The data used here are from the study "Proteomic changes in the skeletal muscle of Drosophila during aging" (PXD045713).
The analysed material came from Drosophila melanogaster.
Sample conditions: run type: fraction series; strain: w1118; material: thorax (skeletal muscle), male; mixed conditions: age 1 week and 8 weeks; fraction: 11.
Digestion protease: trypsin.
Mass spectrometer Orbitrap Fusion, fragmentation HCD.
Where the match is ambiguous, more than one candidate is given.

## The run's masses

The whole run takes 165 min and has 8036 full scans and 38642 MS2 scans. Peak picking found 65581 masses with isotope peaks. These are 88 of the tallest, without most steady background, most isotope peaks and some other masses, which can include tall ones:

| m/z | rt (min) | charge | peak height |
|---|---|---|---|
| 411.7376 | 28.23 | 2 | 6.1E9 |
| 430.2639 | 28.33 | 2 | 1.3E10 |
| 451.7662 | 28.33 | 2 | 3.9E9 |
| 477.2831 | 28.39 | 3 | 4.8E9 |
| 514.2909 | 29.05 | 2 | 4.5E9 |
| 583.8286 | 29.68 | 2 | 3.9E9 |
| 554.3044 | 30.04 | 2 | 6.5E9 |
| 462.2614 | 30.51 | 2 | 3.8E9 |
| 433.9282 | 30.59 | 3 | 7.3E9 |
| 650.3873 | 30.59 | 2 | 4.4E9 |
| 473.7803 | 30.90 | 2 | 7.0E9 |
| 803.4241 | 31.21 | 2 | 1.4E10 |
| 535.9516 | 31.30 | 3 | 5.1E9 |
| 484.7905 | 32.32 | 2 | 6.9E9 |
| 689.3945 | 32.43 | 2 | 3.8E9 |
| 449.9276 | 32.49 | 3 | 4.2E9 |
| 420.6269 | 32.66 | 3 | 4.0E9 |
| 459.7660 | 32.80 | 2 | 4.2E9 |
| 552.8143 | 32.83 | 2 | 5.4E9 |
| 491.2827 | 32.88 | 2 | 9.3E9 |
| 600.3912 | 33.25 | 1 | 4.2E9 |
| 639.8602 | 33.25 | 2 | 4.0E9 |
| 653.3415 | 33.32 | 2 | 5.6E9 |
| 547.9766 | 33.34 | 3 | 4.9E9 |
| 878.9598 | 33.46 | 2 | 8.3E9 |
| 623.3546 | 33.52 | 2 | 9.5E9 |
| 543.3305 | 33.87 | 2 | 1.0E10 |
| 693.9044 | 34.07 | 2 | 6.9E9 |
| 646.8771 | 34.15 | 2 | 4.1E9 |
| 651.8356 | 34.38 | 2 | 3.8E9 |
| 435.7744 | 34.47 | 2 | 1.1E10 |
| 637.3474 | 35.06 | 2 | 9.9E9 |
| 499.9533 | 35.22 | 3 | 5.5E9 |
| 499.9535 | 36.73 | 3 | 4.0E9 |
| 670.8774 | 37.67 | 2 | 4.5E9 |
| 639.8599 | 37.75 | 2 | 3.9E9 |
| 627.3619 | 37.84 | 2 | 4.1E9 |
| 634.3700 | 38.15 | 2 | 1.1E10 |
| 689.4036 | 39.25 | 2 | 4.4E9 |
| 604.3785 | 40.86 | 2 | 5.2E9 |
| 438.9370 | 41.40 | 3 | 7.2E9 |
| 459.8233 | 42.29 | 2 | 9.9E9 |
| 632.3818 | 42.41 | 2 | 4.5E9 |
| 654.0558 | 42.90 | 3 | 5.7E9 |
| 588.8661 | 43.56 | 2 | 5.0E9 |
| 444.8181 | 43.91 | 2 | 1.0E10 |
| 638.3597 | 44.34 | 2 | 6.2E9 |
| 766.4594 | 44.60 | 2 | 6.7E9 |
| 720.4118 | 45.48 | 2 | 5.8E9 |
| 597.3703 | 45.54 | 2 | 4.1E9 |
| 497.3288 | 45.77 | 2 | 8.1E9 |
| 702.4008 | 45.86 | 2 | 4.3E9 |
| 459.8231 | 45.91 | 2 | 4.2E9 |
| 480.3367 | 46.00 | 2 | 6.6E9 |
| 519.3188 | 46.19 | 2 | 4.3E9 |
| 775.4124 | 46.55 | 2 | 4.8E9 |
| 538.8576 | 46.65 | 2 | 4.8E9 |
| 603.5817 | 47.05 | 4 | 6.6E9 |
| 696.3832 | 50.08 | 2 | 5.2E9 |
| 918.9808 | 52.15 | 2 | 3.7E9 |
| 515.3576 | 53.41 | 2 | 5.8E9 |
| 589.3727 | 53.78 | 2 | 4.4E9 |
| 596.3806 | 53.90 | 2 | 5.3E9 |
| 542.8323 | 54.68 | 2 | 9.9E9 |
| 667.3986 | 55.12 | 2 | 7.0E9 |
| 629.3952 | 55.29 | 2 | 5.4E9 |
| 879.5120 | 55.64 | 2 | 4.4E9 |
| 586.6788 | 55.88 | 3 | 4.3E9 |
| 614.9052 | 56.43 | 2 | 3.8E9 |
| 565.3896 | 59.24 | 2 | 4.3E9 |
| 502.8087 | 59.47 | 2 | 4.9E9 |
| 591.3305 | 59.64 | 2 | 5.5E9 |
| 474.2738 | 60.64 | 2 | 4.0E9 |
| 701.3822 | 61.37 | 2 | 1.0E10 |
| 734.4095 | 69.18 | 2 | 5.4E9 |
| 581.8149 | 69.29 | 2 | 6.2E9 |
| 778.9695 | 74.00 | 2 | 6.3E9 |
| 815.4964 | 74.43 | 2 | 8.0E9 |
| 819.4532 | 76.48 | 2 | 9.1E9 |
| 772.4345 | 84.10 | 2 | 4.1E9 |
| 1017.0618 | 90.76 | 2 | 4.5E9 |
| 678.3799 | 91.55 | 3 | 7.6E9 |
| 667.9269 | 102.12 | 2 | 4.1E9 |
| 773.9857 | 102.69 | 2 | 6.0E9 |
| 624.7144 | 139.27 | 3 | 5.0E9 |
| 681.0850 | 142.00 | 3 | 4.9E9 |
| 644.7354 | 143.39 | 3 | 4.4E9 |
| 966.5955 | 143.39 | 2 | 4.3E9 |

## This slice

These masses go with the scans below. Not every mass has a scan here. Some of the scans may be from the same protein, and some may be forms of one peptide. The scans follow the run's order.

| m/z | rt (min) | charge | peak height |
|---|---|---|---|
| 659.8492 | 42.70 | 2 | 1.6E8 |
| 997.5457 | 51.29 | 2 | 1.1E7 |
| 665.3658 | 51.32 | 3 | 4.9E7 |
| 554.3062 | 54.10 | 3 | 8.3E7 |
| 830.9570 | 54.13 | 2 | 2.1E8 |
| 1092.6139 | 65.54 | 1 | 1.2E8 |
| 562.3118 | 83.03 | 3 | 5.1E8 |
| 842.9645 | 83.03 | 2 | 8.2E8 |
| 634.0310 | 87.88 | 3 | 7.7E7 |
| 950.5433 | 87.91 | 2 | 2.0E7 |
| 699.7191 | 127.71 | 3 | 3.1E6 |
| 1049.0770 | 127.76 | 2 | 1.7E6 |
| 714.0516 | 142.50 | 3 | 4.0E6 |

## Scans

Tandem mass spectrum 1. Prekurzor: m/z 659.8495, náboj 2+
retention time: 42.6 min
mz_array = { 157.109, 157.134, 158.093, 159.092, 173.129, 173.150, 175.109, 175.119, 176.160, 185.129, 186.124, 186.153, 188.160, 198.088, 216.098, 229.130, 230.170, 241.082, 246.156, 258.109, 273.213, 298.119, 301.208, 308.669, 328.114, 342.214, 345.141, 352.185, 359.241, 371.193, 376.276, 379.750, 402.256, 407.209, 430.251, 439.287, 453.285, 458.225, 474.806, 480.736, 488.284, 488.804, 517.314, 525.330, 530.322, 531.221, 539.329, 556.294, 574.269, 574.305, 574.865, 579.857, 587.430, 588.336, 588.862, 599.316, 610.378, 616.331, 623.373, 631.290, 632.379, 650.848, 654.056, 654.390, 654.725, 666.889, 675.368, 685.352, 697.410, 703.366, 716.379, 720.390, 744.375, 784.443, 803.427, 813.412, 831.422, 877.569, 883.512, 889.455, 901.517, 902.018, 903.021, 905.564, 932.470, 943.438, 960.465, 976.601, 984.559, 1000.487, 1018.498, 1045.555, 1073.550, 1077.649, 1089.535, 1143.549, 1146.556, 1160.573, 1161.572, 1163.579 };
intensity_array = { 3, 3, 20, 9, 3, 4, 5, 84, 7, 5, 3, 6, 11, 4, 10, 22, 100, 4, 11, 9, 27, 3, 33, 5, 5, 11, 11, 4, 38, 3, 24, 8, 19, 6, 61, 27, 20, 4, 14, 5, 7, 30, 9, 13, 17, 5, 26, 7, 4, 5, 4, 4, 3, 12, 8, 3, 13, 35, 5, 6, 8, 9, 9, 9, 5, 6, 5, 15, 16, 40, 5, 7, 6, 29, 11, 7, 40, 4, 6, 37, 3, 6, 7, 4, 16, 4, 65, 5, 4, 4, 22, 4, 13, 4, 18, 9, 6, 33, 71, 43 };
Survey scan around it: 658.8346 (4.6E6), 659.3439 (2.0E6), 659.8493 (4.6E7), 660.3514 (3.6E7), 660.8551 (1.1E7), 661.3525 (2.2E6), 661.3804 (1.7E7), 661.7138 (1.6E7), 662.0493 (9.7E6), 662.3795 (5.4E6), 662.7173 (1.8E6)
Peak labels: y1 at 175.119, y2 at 246.156, y3 at 359.241, y4 at 488.284, y7 at 889.455, y8 at 1018.498, b1 at 301.208, b2 at 430.251, b3 at 616.331, b4 at 703.366, b5 at 831.422, b6 at 960.465, b7 at 1073.550, y1-18 at 157.109, y1-17 at 158.093, y2-17 at 229.130, y3-17 at 342.214, y5-17 at 599.316, y8-18 at 1000.487, b4-18 at 685.352, b5-18 at 813.412, b6-17 at 943.438, a1 at 273.213, a2 at 402.256, a3 at 588.336, a4 at 675.368, a5 at 803.427, a6 at 932.470, a7 at 1045.555, p-18^2 at 650.848, int LA-28 at 157.134, int LA at 185.129, int SQ-18 at 198.088, int SQ at 216.098, int QE at 258.109, int SQE at 345.141, int QEL at 371.193, int SQEL at 458.225, int EWSQ at 531.221, imm W at 159.092, whole tag at 230.170
Suggested sequence: [TMT6plex]-AEWSQELAR (prob. 0.99)

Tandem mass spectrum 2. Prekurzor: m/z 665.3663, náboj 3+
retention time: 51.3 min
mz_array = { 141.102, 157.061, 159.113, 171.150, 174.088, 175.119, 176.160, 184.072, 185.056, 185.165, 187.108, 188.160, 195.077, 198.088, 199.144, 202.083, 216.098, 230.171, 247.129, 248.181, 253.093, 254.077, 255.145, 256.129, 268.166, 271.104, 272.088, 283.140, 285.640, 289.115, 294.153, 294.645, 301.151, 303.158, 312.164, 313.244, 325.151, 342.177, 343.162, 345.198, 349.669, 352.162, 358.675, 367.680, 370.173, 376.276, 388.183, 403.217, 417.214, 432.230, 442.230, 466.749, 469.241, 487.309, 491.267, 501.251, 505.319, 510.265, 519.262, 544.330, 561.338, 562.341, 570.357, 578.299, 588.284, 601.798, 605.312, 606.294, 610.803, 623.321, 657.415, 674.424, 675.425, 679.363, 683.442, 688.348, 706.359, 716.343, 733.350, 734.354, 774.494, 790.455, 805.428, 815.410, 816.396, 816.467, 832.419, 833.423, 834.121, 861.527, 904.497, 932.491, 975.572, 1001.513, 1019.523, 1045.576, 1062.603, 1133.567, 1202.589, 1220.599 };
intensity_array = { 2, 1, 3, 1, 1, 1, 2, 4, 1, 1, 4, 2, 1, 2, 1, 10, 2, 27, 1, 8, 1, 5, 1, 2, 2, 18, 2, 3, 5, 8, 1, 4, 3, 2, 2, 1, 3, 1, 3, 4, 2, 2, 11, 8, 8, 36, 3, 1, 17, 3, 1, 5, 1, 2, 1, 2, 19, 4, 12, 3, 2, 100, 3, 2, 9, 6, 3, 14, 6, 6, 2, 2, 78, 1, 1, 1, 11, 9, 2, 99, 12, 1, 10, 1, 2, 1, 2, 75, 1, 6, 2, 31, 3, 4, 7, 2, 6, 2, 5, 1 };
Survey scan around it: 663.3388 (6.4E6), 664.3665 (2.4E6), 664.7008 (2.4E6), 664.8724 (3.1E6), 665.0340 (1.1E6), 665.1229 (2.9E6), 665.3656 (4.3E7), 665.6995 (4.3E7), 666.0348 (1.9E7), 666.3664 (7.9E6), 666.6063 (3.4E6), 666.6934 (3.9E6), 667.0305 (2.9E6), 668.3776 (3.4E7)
Peak labels: y1 at 376.276, y2 at 505.319, y3 at 562.341, y4 at 675.425, y5 at 774.494, y6 at 861.527, y7 at 975.572, y8 at 1062.603, b1 at 345.198, b2 at 432.230, b3 at 519.262, b4 at 606.294, b5 at 734.354, b6 at 833.423, b7 at 932.491, b8 at 1019.523, b9 at 1133.567, b10 at 1220.599, y2-18 at 487.309, y3-18 at 544.330, y4-18 at 657.415, y8-17 at 1045.576, b3-18 at 501.251, b4-18 at 588.284, b5-18 at 716.343, b6-18 at 815.410, b6-17 at 816.396, b8-18 at 1001.513, b10-18 at 1202.589, a3 at 491.267, a4 at 578.299, a5 at 706.359, a6 at 805.428, a7 at 904.497, int VS-28 at 159.113, int VV-28 at 171.150, int SN-28 at 174.088, int SN-18 at 184.072, int VS at 187.108, int SQ-18 at 198.088, int VV at 199.144, int SN at 202.083, int SQ at 216.098, int SNS-18 at 271.104, int VSN-18 at 283.140, int SNS at 289.115, int VSN at 301.151, int VSNS at 388.183, whole tag at 230.171
Suggested sequence: [TMT6plex]-DSSSQVVSNSVLGEK[TMT6plex] (prob. 0.99)

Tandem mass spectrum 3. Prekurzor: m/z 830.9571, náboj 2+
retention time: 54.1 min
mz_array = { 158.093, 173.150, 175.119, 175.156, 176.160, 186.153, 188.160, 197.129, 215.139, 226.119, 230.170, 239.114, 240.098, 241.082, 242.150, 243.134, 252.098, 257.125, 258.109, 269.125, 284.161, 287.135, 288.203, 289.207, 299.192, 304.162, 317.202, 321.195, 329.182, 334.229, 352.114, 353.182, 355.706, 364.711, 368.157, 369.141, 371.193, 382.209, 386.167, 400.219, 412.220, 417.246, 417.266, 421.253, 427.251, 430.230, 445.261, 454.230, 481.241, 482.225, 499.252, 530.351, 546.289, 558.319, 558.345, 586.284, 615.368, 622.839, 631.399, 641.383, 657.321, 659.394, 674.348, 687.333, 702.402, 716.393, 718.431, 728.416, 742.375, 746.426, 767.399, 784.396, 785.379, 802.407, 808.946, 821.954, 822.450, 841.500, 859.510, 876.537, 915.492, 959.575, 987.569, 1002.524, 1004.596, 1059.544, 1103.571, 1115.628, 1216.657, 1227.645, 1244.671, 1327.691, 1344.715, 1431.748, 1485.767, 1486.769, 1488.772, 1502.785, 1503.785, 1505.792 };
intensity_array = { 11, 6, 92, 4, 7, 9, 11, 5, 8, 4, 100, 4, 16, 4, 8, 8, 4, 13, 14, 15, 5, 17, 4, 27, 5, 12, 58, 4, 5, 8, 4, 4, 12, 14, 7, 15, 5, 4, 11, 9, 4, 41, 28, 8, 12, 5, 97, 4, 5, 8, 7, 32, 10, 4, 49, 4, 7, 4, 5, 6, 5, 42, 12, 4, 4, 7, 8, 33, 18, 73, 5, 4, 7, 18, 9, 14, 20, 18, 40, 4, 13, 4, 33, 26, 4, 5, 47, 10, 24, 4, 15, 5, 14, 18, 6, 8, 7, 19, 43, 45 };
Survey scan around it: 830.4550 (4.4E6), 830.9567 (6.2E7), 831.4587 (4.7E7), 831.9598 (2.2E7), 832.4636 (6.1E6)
Peak labels: y1 at 175.119, y2 at 304.162, y3 at 417.246, y4 at 546.289, y5 at 674.348, y6 at 802.407, y7 at 915.492, y8 at 1002.524, y9 at 1103.571, y10 at 1216.657, y11 at 1344.715, b1 at 317.202, b2 at 445.261, b3 at 558.345, b4 at 659.394, b5 at 746.426, b6 at 859.510, b7 at 987.569, b8 at 1115.628, b9 at 1244.671, y1-17 at 158.093, y2-17 at 287.135, y3-17 at 400.219, y5-17 at 657.321, y6-18 at 784.396, y6-17 at 785.379, y11-17 at 1327.691, b2-18 at 427.251, b4-18 at 641.383, b5-18 at 728.416, b6-18 at 841.500, b9-17 at 1227.645, a1 at 289.207, a2 at 417.266, a3 at 530.351, a4 at 631.399, a5 at 718.431, a7 at 959.575, p-18^2 at 821.954, p-17^2 at 822.450, int IT-18 at 197.129, int IT at 215.139, int QE-18 at 240.098, int QI at 242.150, int EI at 243.134, int QQ at 257.125, int QE at 258.109, int SIQ at 329.182, int QEI-18 at 353.182, int QQE-18 at 368.157, int QEI at 371.193, int QQE at 386.167, int QITS at 430.230, int IQQE at 499.252, whole tag at 230.170
Suggested sequence: [TMT6plex]-SQITSIQQEIER (prob. 0.99)

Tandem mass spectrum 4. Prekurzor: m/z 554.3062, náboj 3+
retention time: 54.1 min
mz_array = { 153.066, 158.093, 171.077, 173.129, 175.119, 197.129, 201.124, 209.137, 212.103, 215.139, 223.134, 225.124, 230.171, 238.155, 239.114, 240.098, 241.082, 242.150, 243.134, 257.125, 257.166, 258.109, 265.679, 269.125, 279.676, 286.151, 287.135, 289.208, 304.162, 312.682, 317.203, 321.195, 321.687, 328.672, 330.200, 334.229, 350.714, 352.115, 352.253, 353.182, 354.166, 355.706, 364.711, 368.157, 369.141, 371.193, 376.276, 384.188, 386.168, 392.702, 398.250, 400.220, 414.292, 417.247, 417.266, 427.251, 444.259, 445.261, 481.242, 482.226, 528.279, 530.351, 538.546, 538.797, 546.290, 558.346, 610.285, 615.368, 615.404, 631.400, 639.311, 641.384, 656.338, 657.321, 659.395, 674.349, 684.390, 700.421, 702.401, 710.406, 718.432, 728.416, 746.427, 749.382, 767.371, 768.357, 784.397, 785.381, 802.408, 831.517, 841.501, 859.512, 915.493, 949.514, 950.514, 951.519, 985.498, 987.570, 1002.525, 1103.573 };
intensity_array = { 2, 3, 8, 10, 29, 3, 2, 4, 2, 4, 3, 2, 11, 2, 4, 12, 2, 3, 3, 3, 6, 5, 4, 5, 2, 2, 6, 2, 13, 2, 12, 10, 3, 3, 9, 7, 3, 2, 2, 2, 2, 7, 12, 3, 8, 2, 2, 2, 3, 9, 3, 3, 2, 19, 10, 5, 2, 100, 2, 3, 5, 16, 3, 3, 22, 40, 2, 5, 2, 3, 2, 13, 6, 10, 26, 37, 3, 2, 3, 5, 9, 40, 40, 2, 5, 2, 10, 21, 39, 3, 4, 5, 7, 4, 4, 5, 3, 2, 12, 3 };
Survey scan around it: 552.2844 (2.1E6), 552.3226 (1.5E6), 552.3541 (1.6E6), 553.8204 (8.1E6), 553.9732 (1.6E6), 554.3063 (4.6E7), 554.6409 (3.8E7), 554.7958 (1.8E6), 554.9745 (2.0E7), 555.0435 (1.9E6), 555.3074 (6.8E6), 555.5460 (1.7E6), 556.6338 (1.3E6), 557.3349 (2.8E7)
Same neutral mass as scan 3, in a different charge state and at about the same time. Shared peaks include that scan's y2, y3, y4, y5, y6, y7, y8 and y9.
Peak labels: y1 at 175.119, y2 at 304.162, y3 at 417.247, y4 at 546.290, y5 at 674.349, y6 at 802.408, y7 at 915.493, y8 at 1002.525, y9 at 1103.573, b1 at 317.203, b2 at 445.261, b3 at 558.346, b4 at 659.395, b5 at 746.427, b6 at 859.512, b7 at 987.570, y1-17 at 158.093, y2-18 at 286.151, y2-17 at 287.135, y3-17 at 400.220, y4-18 at 528.279, y5-18 at 656.338, y5-17 at 657.321, y5-18^2 at 328.672, y6-18 at 784.397, y6-17 at 785.381, y6-18^2 at 392.702, y8-17 at 985.498, b2-18 at 427.251, b4-18 at 641.384, b5-18 at 728.416, b6-18 at 841.501, a1 at 289.208, a2 at 417.266, a3 at 530.351, a4 at 631.400, a5 at 718.432, a6 at 831.517, int SI-28 at 173.129, int IT-18 at 197.129, int SI at 201.124, int IT at 215.139, int EI-18 at 225.124, int QE-18 at 240.098, int QI at 242.150, int EI at 243.134, int QQ at 257.125, int QE at 258.109, int QEI-18 at 353.182, int QQE-18 at 368.157, int QEI at 371.193, int QQE at 386.168, whole tag at 230.171
Suggested sequence: [TMT6plex]-SQITSIQQEIER (prob. 0.99)

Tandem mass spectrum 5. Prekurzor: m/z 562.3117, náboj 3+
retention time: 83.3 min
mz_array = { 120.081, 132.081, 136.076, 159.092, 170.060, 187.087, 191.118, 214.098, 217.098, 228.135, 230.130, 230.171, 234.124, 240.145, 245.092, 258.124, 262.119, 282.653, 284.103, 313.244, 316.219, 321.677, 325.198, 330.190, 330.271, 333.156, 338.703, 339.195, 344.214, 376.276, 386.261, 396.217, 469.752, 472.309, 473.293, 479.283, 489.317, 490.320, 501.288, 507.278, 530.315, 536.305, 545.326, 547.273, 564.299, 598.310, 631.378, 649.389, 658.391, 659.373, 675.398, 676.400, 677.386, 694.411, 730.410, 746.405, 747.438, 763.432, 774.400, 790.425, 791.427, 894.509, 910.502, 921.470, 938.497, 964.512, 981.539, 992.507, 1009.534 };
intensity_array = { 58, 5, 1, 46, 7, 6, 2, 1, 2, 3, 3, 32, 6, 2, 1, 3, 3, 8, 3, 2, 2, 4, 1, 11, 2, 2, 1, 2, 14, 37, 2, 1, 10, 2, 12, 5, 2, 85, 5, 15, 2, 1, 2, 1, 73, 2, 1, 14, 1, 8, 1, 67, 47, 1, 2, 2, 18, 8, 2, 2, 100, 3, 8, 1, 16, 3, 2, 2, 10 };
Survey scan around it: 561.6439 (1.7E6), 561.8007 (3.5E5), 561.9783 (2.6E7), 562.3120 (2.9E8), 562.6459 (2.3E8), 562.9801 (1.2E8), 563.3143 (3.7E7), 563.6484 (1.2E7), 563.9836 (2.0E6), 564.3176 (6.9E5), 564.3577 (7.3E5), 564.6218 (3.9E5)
Peak labels: y1 at 376.276, y2 at 490.320, y3 at 676.400, y3^2 at 338.703, y4 at 747.438, y5 at 894.509, b1 at 344.214, b2 at 507.278, b3 at 564.299, b4 at 677.386, b5 at 791.427, b6 at 938.497, b7 at 1009.534, y2-18 at 472.309, y2-17 at 473.293, y3-18 at 658.391, y3-17^2 at 330.190, y4-17 at 730.410, b3-17 at 547.273, b4-18 at 659.373, b5-17 at 774.400, b6-17 at 921.470, b7-17 at 992.507, a1 at 316.219, a2 at 479.283, a3 at 536.305, a4 at 649.389, a5 at 763.432, a6 at 910.502, a7 at 981.539, int IN at 228.135, int AW-28 at 230.130, int NF-28 at 234.124, int AW at 258.124, int NF at 262.119, int NFA at 333.156, imm F at 120.081, imm Y at 136.076, imm W at 159.092, whole tag at 230.171
Suggested sequence: [TMT6plex]-NYGINFAWNK[TMT6plex] (prob. 0.99)

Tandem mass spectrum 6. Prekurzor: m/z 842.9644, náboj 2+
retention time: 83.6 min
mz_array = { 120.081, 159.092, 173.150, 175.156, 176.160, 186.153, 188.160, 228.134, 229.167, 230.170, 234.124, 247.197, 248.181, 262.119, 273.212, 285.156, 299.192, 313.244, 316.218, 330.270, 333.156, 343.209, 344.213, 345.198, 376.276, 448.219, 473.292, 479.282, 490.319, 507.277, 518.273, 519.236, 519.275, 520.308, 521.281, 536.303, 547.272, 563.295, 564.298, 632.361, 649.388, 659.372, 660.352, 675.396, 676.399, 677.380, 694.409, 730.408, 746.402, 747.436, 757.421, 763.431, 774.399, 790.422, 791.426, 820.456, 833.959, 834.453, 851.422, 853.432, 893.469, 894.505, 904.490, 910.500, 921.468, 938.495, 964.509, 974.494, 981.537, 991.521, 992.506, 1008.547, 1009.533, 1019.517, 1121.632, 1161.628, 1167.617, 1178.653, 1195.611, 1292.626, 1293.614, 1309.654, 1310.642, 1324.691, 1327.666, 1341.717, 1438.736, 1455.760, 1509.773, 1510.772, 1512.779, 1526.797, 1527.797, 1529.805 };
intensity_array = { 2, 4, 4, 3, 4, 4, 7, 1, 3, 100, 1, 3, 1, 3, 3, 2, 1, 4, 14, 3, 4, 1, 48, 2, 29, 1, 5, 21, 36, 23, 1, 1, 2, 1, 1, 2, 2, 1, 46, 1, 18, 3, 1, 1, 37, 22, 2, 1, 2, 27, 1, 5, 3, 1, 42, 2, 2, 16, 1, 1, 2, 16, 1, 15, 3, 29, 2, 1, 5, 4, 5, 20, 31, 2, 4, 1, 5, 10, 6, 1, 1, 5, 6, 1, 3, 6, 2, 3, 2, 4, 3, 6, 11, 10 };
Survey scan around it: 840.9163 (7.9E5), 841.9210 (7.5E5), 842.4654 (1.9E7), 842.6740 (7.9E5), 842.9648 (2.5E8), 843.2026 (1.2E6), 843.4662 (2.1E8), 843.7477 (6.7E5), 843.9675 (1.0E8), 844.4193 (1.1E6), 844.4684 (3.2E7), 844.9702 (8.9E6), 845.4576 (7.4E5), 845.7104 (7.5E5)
The same neutral mass as scan 5, in a different charge state and at about the same time. The peaks in common include that scan's b5, b6, b7, y1, y2, y3, y4 and y5.
Peak labels: y1 at 376.276, y2 at 490.319, y3 at 676.399, y4 at 747.436, y5 at 894.505, y6 at 1008.547, y7 at 1121.632, y8 at 1178.653, y9 at 1341.717, b1 at 344.213, b2 at 507.277, b3 at 564.298, b4 at 677.380, b5 at 791.426, b6 at 938.495, b7 at 1009.533, b8 at 1195.611, b9 at 1309.654, y2-17 at 473.292, y4-17 at 730.408, y8-17 at 1161.628, y9-17 at 1324.691, b3-17 at 547.272, b4-18 at 659.372, b4-17 at 660.352, b5-17 at 774.399, b6-17 at 921.468, b7-18 at 991.521, b7-17 at 992.506, b9-17 at 1292.626, a1 at 316.218, a2 at 479.282, a3 at 536.303, a4 at 649.388, a5 at 763.431, a6 at 910.500, a7 at 981.537, a8 at 1167.617, p-18^2 at 833.959, p-17^2 at 834.453, int IN at 228.134, int NF-28 at 234.124, int NF at 262.119, int GIN at 285.156, int NFA at 333.156, int YGIN at 448.219, int NFAW at 519.236, imm F at 120.081, imm W at 159.092, whole tag at 230.170
Suggested sequence: [TMT6plex]-NYGINFAWNK[TMT6plex] (prob. 0.99)

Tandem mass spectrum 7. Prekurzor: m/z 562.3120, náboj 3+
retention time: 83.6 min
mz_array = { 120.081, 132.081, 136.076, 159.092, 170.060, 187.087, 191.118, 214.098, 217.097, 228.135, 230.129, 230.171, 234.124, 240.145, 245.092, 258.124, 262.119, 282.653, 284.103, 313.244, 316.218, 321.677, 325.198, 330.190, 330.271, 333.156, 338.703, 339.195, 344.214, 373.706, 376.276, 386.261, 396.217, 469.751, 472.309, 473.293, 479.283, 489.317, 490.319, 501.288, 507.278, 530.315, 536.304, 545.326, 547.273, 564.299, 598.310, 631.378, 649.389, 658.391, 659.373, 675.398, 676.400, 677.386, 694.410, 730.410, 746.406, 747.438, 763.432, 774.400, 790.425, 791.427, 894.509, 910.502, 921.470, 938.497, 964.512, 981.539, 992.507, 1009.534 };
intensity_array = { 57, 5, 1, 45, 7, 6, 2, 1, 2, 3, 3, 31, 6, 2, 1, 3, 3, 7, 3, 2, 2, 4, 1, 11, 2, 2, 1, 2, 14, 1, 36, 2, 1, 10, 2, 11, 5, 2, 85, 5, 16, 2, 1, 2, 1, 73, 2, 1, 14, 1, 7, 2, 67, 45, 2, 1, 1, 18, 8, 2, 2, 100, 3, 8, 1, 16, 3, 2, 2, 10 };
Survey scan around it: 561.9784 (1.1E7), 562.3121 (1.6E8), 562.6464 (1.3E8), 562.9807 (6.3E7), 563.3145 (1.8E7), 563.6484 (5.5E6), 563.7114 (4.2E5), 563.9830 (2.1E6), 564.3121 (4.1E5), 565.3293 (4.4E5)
The same neutral mass as scan 6, at another charge and at about the same time. Shared peaks include that scan's b5, b6, b7, y1, y2, y3, y4 and y5.
Peak labels: y1 at 376.276, y2 at 490.319, y3 at 676.400, y3^2 at 338.703, y4 at 747.438, y5 at 894.509, b1 at 344.214, b2 at 507.278, b3 at 564.299, b4 at 677.386, b5 at 791.427, b6 at 938.497, b7 at 1009.534, y2-18 at 472.309, y2-17 at 473.293, y3-18 at 658.391, y3-17^2 at 330.190, y4-17 at 730.410, b3-17 at 547.273, b4-18 at 659.373, b5-17 at 774.400, b6-17 at 921.470, b7-17 at 992.507, a1 at 316.218, a2 at 479.283, a3 at 536.304, a4 at 649.389, a5 at 763.432, a6 at 910.502, a7 at 981.539, int IN at 228.135, int AW-28 at 230.129, int NF-28 at 234.124, int AW at 258.124, int NF at 262.119, int NFA at 333.156, imm F at 120.081, imm Y at 136.076, imm W at 159.092, whole tag at 230.171
Suggested sequence: [TMT6plex]-NYGINFAWNK[TMT6plex] (prob. 0.99)

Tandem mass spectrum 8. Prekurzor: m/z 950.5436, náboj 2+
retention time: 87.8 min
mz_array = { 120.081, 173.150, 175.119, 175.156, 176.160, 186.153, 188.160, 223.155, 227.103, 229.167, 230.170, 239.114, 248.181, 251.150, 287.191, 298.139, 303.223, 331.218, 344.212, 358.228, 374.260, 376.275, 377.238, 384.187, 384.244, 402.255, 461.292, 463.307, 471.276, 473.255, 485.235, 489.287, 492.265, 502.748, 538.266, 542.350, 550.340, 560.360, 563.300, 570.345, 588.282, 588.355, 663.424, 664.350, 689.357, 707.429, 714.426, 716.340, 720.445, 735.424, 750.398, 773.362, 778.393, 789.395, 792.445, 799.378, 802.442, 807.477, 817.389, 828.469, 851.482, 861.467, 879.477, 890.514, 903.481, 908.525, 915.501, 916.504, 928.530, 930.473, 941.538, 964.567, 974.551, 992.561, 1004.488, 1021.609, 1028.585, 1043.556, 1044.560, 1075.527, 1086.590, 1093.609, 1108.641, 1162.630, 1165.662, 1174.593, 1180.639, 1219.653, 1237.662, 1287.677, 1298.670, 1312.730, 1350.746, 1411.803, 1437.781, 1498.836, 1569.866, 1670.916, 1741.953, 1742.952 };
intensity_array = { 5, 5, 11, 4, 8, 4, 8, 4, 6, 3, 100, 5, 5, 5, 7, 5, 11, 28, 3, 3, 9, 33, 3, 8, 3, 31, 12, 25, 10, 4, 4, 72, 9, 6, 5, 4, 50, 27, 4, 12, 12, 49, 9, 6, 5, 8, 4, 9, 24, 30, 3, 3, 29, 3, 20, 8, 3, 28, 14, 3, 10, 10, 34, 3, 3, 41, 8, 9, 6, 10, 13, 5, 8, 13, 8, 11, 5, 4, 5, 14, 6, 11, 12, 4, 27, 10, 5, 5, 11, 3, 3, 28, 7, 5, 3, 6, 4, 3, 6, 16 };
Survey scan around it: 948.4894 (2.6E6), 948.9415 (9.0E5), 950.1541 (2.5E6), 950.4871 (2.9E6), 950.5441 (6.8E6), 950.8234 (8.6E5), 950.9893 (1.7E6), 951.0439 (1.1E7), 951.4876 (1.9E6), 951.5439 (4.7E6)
Peak labels: y1 at 376.275, y2 at 463.307, y3 at 550.340, y4 at 663.424, y5 at 720.445, y6 at 807.477, y7 at 908.525, y8 at 1021.609, y9 at 1108.641, y10 at 1165.662, y11 at 1312.730, y12 at 1411.803, y13 at 1498.836, y14 at 1569.866, b1 at 331.218, b2 at 402.255, b3 at 489.287, b4 at 588.355, b5 at 735.424, b6 at 792.445, b7 at 879.477, b8 at 992.561, b9 at 1093.609, b10 at 1180.639, b11 at 1237.662, b12 at 1350.746, b13 at 1437.781, y7-18 at 890.514, b2-18 at 384.244, b3-18 at 471.276, b4-18 at 570.345, b7-18 at 861.467, b8-18 at 974.551, b10-18 at 1162.630, b11-18 at 1219.653, a1 at 303.223, a2 at 374.260, a3 at 461.292, a4 at 560.360, a5 at 707.429, a7 at 851.482, a8 at 964.567, p-18^2 at 941.538, imm F at 120.081, whole tag at 230.170
Suggested sequence: [TMT6plex]-TASVFGSITSGISSK[TMT6plex] (prob. 0.99)

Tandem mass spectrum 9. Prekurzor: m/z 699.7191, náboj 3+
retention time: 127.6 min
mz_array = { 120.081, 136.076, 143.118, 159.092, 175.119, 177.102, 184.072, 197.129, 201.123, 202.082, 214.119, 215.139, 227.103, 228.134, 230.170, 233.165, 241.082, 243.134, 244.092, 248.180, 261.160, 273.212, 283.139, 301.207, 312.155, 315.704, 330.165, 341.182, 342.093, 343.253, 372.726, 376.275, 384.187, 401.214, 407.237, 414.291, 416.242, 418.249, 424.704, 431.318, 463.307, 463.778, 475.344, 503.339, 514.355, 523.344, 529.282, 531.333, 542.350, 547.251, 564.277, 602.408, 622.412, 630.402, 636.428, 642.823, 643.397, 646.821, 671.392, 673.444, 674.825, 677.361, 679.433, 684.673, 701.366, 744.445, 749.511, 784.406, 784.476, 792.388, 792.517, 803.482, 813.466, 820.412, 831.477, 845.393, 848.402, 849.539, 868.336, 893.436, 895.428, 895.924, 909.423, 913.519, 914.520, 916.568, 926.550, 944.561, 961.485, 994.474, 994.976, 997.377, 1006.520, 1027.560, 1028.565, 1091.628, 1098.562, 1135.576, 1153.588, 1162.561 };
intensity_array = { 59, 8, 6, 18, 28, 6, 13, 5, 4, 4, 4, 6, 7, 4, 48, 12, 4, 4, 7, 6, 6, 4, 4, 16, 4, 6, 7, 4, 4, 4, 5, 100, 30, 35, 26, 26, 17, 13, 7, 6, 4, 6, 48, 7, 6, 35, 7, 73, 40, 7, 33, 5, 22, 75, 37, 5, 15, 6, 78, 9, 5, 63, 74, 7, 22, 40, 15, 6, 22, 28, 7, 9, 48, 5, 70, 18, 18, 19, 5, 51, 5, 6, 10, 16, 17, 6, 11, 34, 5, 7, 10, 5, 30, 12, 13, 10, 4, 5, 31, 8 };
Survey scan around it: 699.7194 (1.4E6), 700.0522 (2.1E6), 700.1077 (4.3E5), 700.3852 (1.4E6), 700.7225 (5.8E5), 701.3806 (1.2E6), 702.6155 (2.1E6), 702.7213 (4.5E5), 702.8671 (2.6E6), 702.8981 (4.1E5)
Peak labels: y1 at 175.119, y3 at 401.214, y4 at 564.277, y5 at 677.361, y6 at 792.388, y7 at 893.436, y8 at 1006.520, y9 at 1153.588, b2 at 418.249, b3 at 531.333, b4 at 630.402, b5 at 744.445, b6 at 831.477, b7 at 944.561, b8 at 1091.628, y3-17 at 384.187, y4-17 at 547.251, y9-18 at 1135.576, b6-18 at 813.466, b7-18 at 926.550, a3 at 503.339, a4 at 602.408, a6 at 803.482, a7 at 916.568, int NS-18 at 184.072, int TL-18 at 197.129, int SL at 201.123, int NS at 202.082, int VN at 214.119, int TL at 215.139, int PE at 227.103, int LF-28 at 233.165, int LF at 261.160, int LTD-18 at 312.155, int LTD at 330.165, imm F at 120.081, imm Y at 136.076, whole tag at 230.170
Suggested sequence: [TMT6plex]-STLVNSLFLTDLYPER (prob. 0.99)

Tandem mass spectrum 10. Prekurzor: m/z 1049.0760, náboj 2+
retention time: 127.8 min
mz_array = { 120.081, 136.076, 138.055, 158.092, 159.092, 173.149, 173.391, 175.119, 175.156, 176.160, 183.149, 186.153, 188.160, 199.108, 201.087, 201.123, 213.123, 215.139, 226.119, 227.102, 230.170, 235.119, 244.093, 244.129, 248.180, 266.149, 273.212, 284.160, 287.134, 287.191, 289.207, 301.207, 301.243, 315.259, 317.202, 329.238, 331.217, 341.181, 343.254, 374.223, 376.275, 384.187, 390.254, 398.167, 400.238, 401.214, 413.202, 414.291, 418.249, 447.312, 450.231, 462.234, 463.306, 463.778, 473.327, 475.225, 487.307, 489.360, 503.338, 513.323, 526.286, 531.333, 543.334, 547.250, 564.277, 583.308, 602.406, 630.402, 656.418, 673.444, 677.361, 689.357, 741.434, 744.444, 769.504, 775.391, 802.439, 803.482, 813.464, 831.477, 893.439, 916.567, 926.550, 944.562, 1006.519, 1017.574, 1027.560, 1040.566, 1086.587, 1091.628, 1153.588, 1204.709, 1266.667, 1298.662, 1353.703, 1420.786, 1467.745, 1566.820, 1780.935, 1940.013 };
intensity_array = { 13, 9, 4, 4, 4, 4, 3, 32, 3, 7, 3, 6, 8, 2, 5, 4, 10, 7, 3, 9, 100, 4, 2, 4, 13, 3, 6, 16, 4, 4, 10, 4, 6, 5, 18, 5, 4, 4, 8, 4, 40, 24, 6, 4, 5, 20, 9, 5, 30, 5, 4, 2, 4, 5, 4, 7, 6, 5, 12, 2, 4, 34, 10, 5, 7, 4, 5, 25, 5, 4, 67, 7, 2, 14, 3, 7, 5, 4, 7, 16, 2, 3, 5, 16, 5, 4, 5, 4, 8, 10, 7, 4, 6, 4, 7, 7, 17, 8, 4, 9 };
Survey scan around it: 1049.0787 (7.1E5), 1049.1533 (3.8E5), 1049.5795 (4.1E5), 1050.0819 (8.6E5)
Same neutral mass as scan 9, in a different charge state and at about the same time. Recurring here: that scan's b8, y1, y3, y4, y5, y7, y8 and y9.
Peak labels: y1 at 175.119, y3 at 401.214, y4 at 564.277, y5 at 677.361, y7 at 893.439, y8 at 1006.519, y9 at 1153.588, y10 at 1266.667, y11 at 1353.703, y12 at 1467.745, y13 at 1566.820, y15 at 1780.935, b1 at 317.202, b2 at 418.249, b3 at 531.333, b4 at 630.402, b5 at 744.444, b6 at 831.477, b7 at 944.562, b8 at 1091.628, b9 at 1204.709, b11 at 1420.786, y1-17 at 158.092, y2-17 at 287.134, y3-17 at 384.187, y4-17 at 547.250, y13-17^2 at 775.391, b2-18 at 400.238, b3-18 at 513.323, b6-18 at 813.464, b7-18 at 926.550, a1 at 289.207, a2 at 390.254, a3 at 503.338, a4 at 602.406, a6 at 803.482, a7 at 916.567, p-17^2 at 1040.566, int PE-28 at 199.108, int SL at 201.123, int TL at 215.139, int PE at 227.102, int NSLF at 462.234, imm F at 120.081, imm Y at 136.076, whole tag at 230.170
Suggested sequence: [TMT6plex]-STLVNSLFLTDLYPER (prob. 0.99)

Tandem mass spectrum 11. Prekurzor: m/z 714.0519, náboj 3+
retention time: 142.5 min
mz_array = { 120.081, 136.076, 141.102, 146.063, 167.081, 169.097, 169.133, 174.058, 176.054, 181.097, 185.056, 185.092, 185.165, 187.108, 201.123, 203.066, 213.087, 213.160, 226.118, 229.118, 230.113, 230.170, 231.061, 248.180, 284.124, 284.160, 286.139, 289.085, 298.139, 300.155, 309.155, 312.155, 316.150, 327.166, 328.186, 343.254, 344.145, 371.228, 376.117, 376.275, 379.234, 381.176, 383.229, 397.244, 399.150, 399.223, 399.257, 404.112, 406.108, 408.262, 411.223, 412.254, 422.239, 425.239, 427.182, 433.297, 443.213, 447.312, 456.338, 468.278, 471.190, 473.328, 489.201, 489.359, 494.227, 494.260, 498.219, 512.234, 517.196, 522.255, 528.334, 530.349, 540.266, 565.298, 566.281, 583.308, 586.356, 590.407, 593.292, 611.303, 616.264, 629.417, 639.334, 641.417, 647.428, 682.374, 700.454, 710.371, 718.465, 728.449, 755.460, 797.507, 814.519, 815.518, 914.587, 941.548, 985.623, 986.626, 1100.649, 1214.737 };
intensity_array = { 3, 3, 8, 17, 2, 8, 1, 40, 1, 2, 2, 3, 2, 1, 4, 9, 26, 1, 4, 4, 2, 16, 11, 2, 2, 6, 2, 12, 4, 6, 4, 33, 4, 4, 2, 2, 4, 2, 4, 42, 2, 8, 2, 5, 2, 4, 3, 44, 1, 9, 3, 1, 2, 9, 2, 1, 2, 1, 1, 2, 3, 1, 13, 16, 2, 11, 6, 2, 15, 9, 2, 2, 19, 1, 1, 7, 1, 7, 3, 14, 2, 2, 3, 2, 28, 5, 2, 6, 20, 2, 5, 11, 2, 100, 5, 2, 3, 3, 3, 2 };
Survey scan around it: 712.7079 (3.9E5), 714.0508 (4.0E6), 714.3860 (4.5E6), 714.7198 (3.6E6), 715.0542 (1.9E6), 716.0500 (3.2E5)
Peak labels: y1 at 376.275, y2 at 489.359, y3 at 590.407, y4 at 647.428, y5 at 718.465, y6 at 815.518, y6^2 at 408.262, y7 at 914.587, y8 at 985.623, y9 at 1100.649, b1 at 174.058, b2 at 289.085, b3 at 404.112, b4 at 517.196, b5 at 616.264, y4-18 at 629.417, y5-18 at 700.454, y6-18 at 797.507, y6-18^2 at 399.257, a1 at 146.063, a3 at 376.117, a4 at 489.201, int PA-28 at 141.102, int PA at 169.097, int PD-28 at 185.092, int IV-28 at 185.165, int DI-28 at 201.123, int DD-28 at 203.066, int PD at 213.087, int IV at 213.160, int PAG at 226.118, int DI at 229.118, int AGT at 230.113, int DD at 231.061, int DAV at 286.139, int LDA at 300.155, int VPD at 312.155, int PAGT at 327.166, int DIV at 328.186, int DDI at 344.145, int VLDA at 399.223, int VPDV at 411.223, int DIVP at 425.239, int DDIV at 443.213, int PDVLD at 540.266, int PDVLDA at 611.303, whole tag at 230.170, y8 M+1 at 986.626
Suggested sequence: [Acetyl]-MDDIVPDVLDAVPAGTIK[TMT6plex] (prob. 0.99)

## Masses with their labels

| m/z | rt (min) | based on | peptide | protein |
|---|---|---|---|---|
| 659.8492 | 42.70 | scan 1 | [TMT6plex]-AEWSQELAR | Uncharacterized protein, isoform O (A0A0B4K897) |
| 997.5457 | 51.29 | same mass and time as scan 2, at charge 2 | [TMT6plex]-DSSSQVVSNSVLGEK[TMT6plex] | Septin1 |
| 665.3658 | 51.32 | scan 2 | [TMT6plex]-DSSSQVVSNSVLGEK[TMT6plex] | Septin1 |
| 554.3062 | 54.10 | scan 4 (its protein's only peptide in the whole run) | [TMT6plex]-SQITSIQQEIER | hoip (rests on one peptide) |
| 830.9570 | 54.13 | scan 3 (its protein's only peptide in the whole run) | [TMT6plex]-SQITSIQQEIER | hoip (rests on one peptide) |
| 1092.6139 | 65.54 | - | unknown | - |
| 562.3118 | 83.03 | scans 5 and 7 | [TMT6plex]-NYGINFAWNK[TMT6plex] | ND-18 |
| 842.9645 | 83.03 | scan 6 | [TMT6plex]-NYGINFAWNK[TMT6plex] | ND-18 |
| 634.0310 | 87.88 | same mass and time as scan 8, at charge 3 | [TMT6plex]-TASVFGSITSGISSK[TMT6plex] | Uncharacterized protein, isoform O (A0A0B4K897) |
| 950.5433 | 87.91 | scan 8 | [TMT6plex]-TASVFGSITSGISSK[TMT6plex] | Uncharacterized protein, isoform O (A0A0B4K897) |
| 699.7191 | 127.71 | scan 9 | [TMT6plex]-STLVNSLFLTDLYPER | Septin1 |
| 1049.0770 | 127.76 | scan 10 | [TMT6plex]-STLVNSLFLTDLYPER | Septin1 |
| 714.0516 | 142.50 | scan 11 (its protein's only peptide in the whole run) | [Acetyl]-MDDIVPDVLDAVPAGTIK[TMT6plex] | GH14779p (Q9VD02) (rests on one peptide) |

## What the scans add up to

- Scans 1 and 8: 2 peptides of Uncharacterized protein, isoform O (BcDNA:RH27395, A0A0B4K897). These scans cover residues 188-196 and 281-295 of its 369 residues.
- Scans 2, 9 and 10: 2 peptides of Septin-1 (Septin1, P42207). These scans cover residues 49-64 and 318-332 of its 361 residues.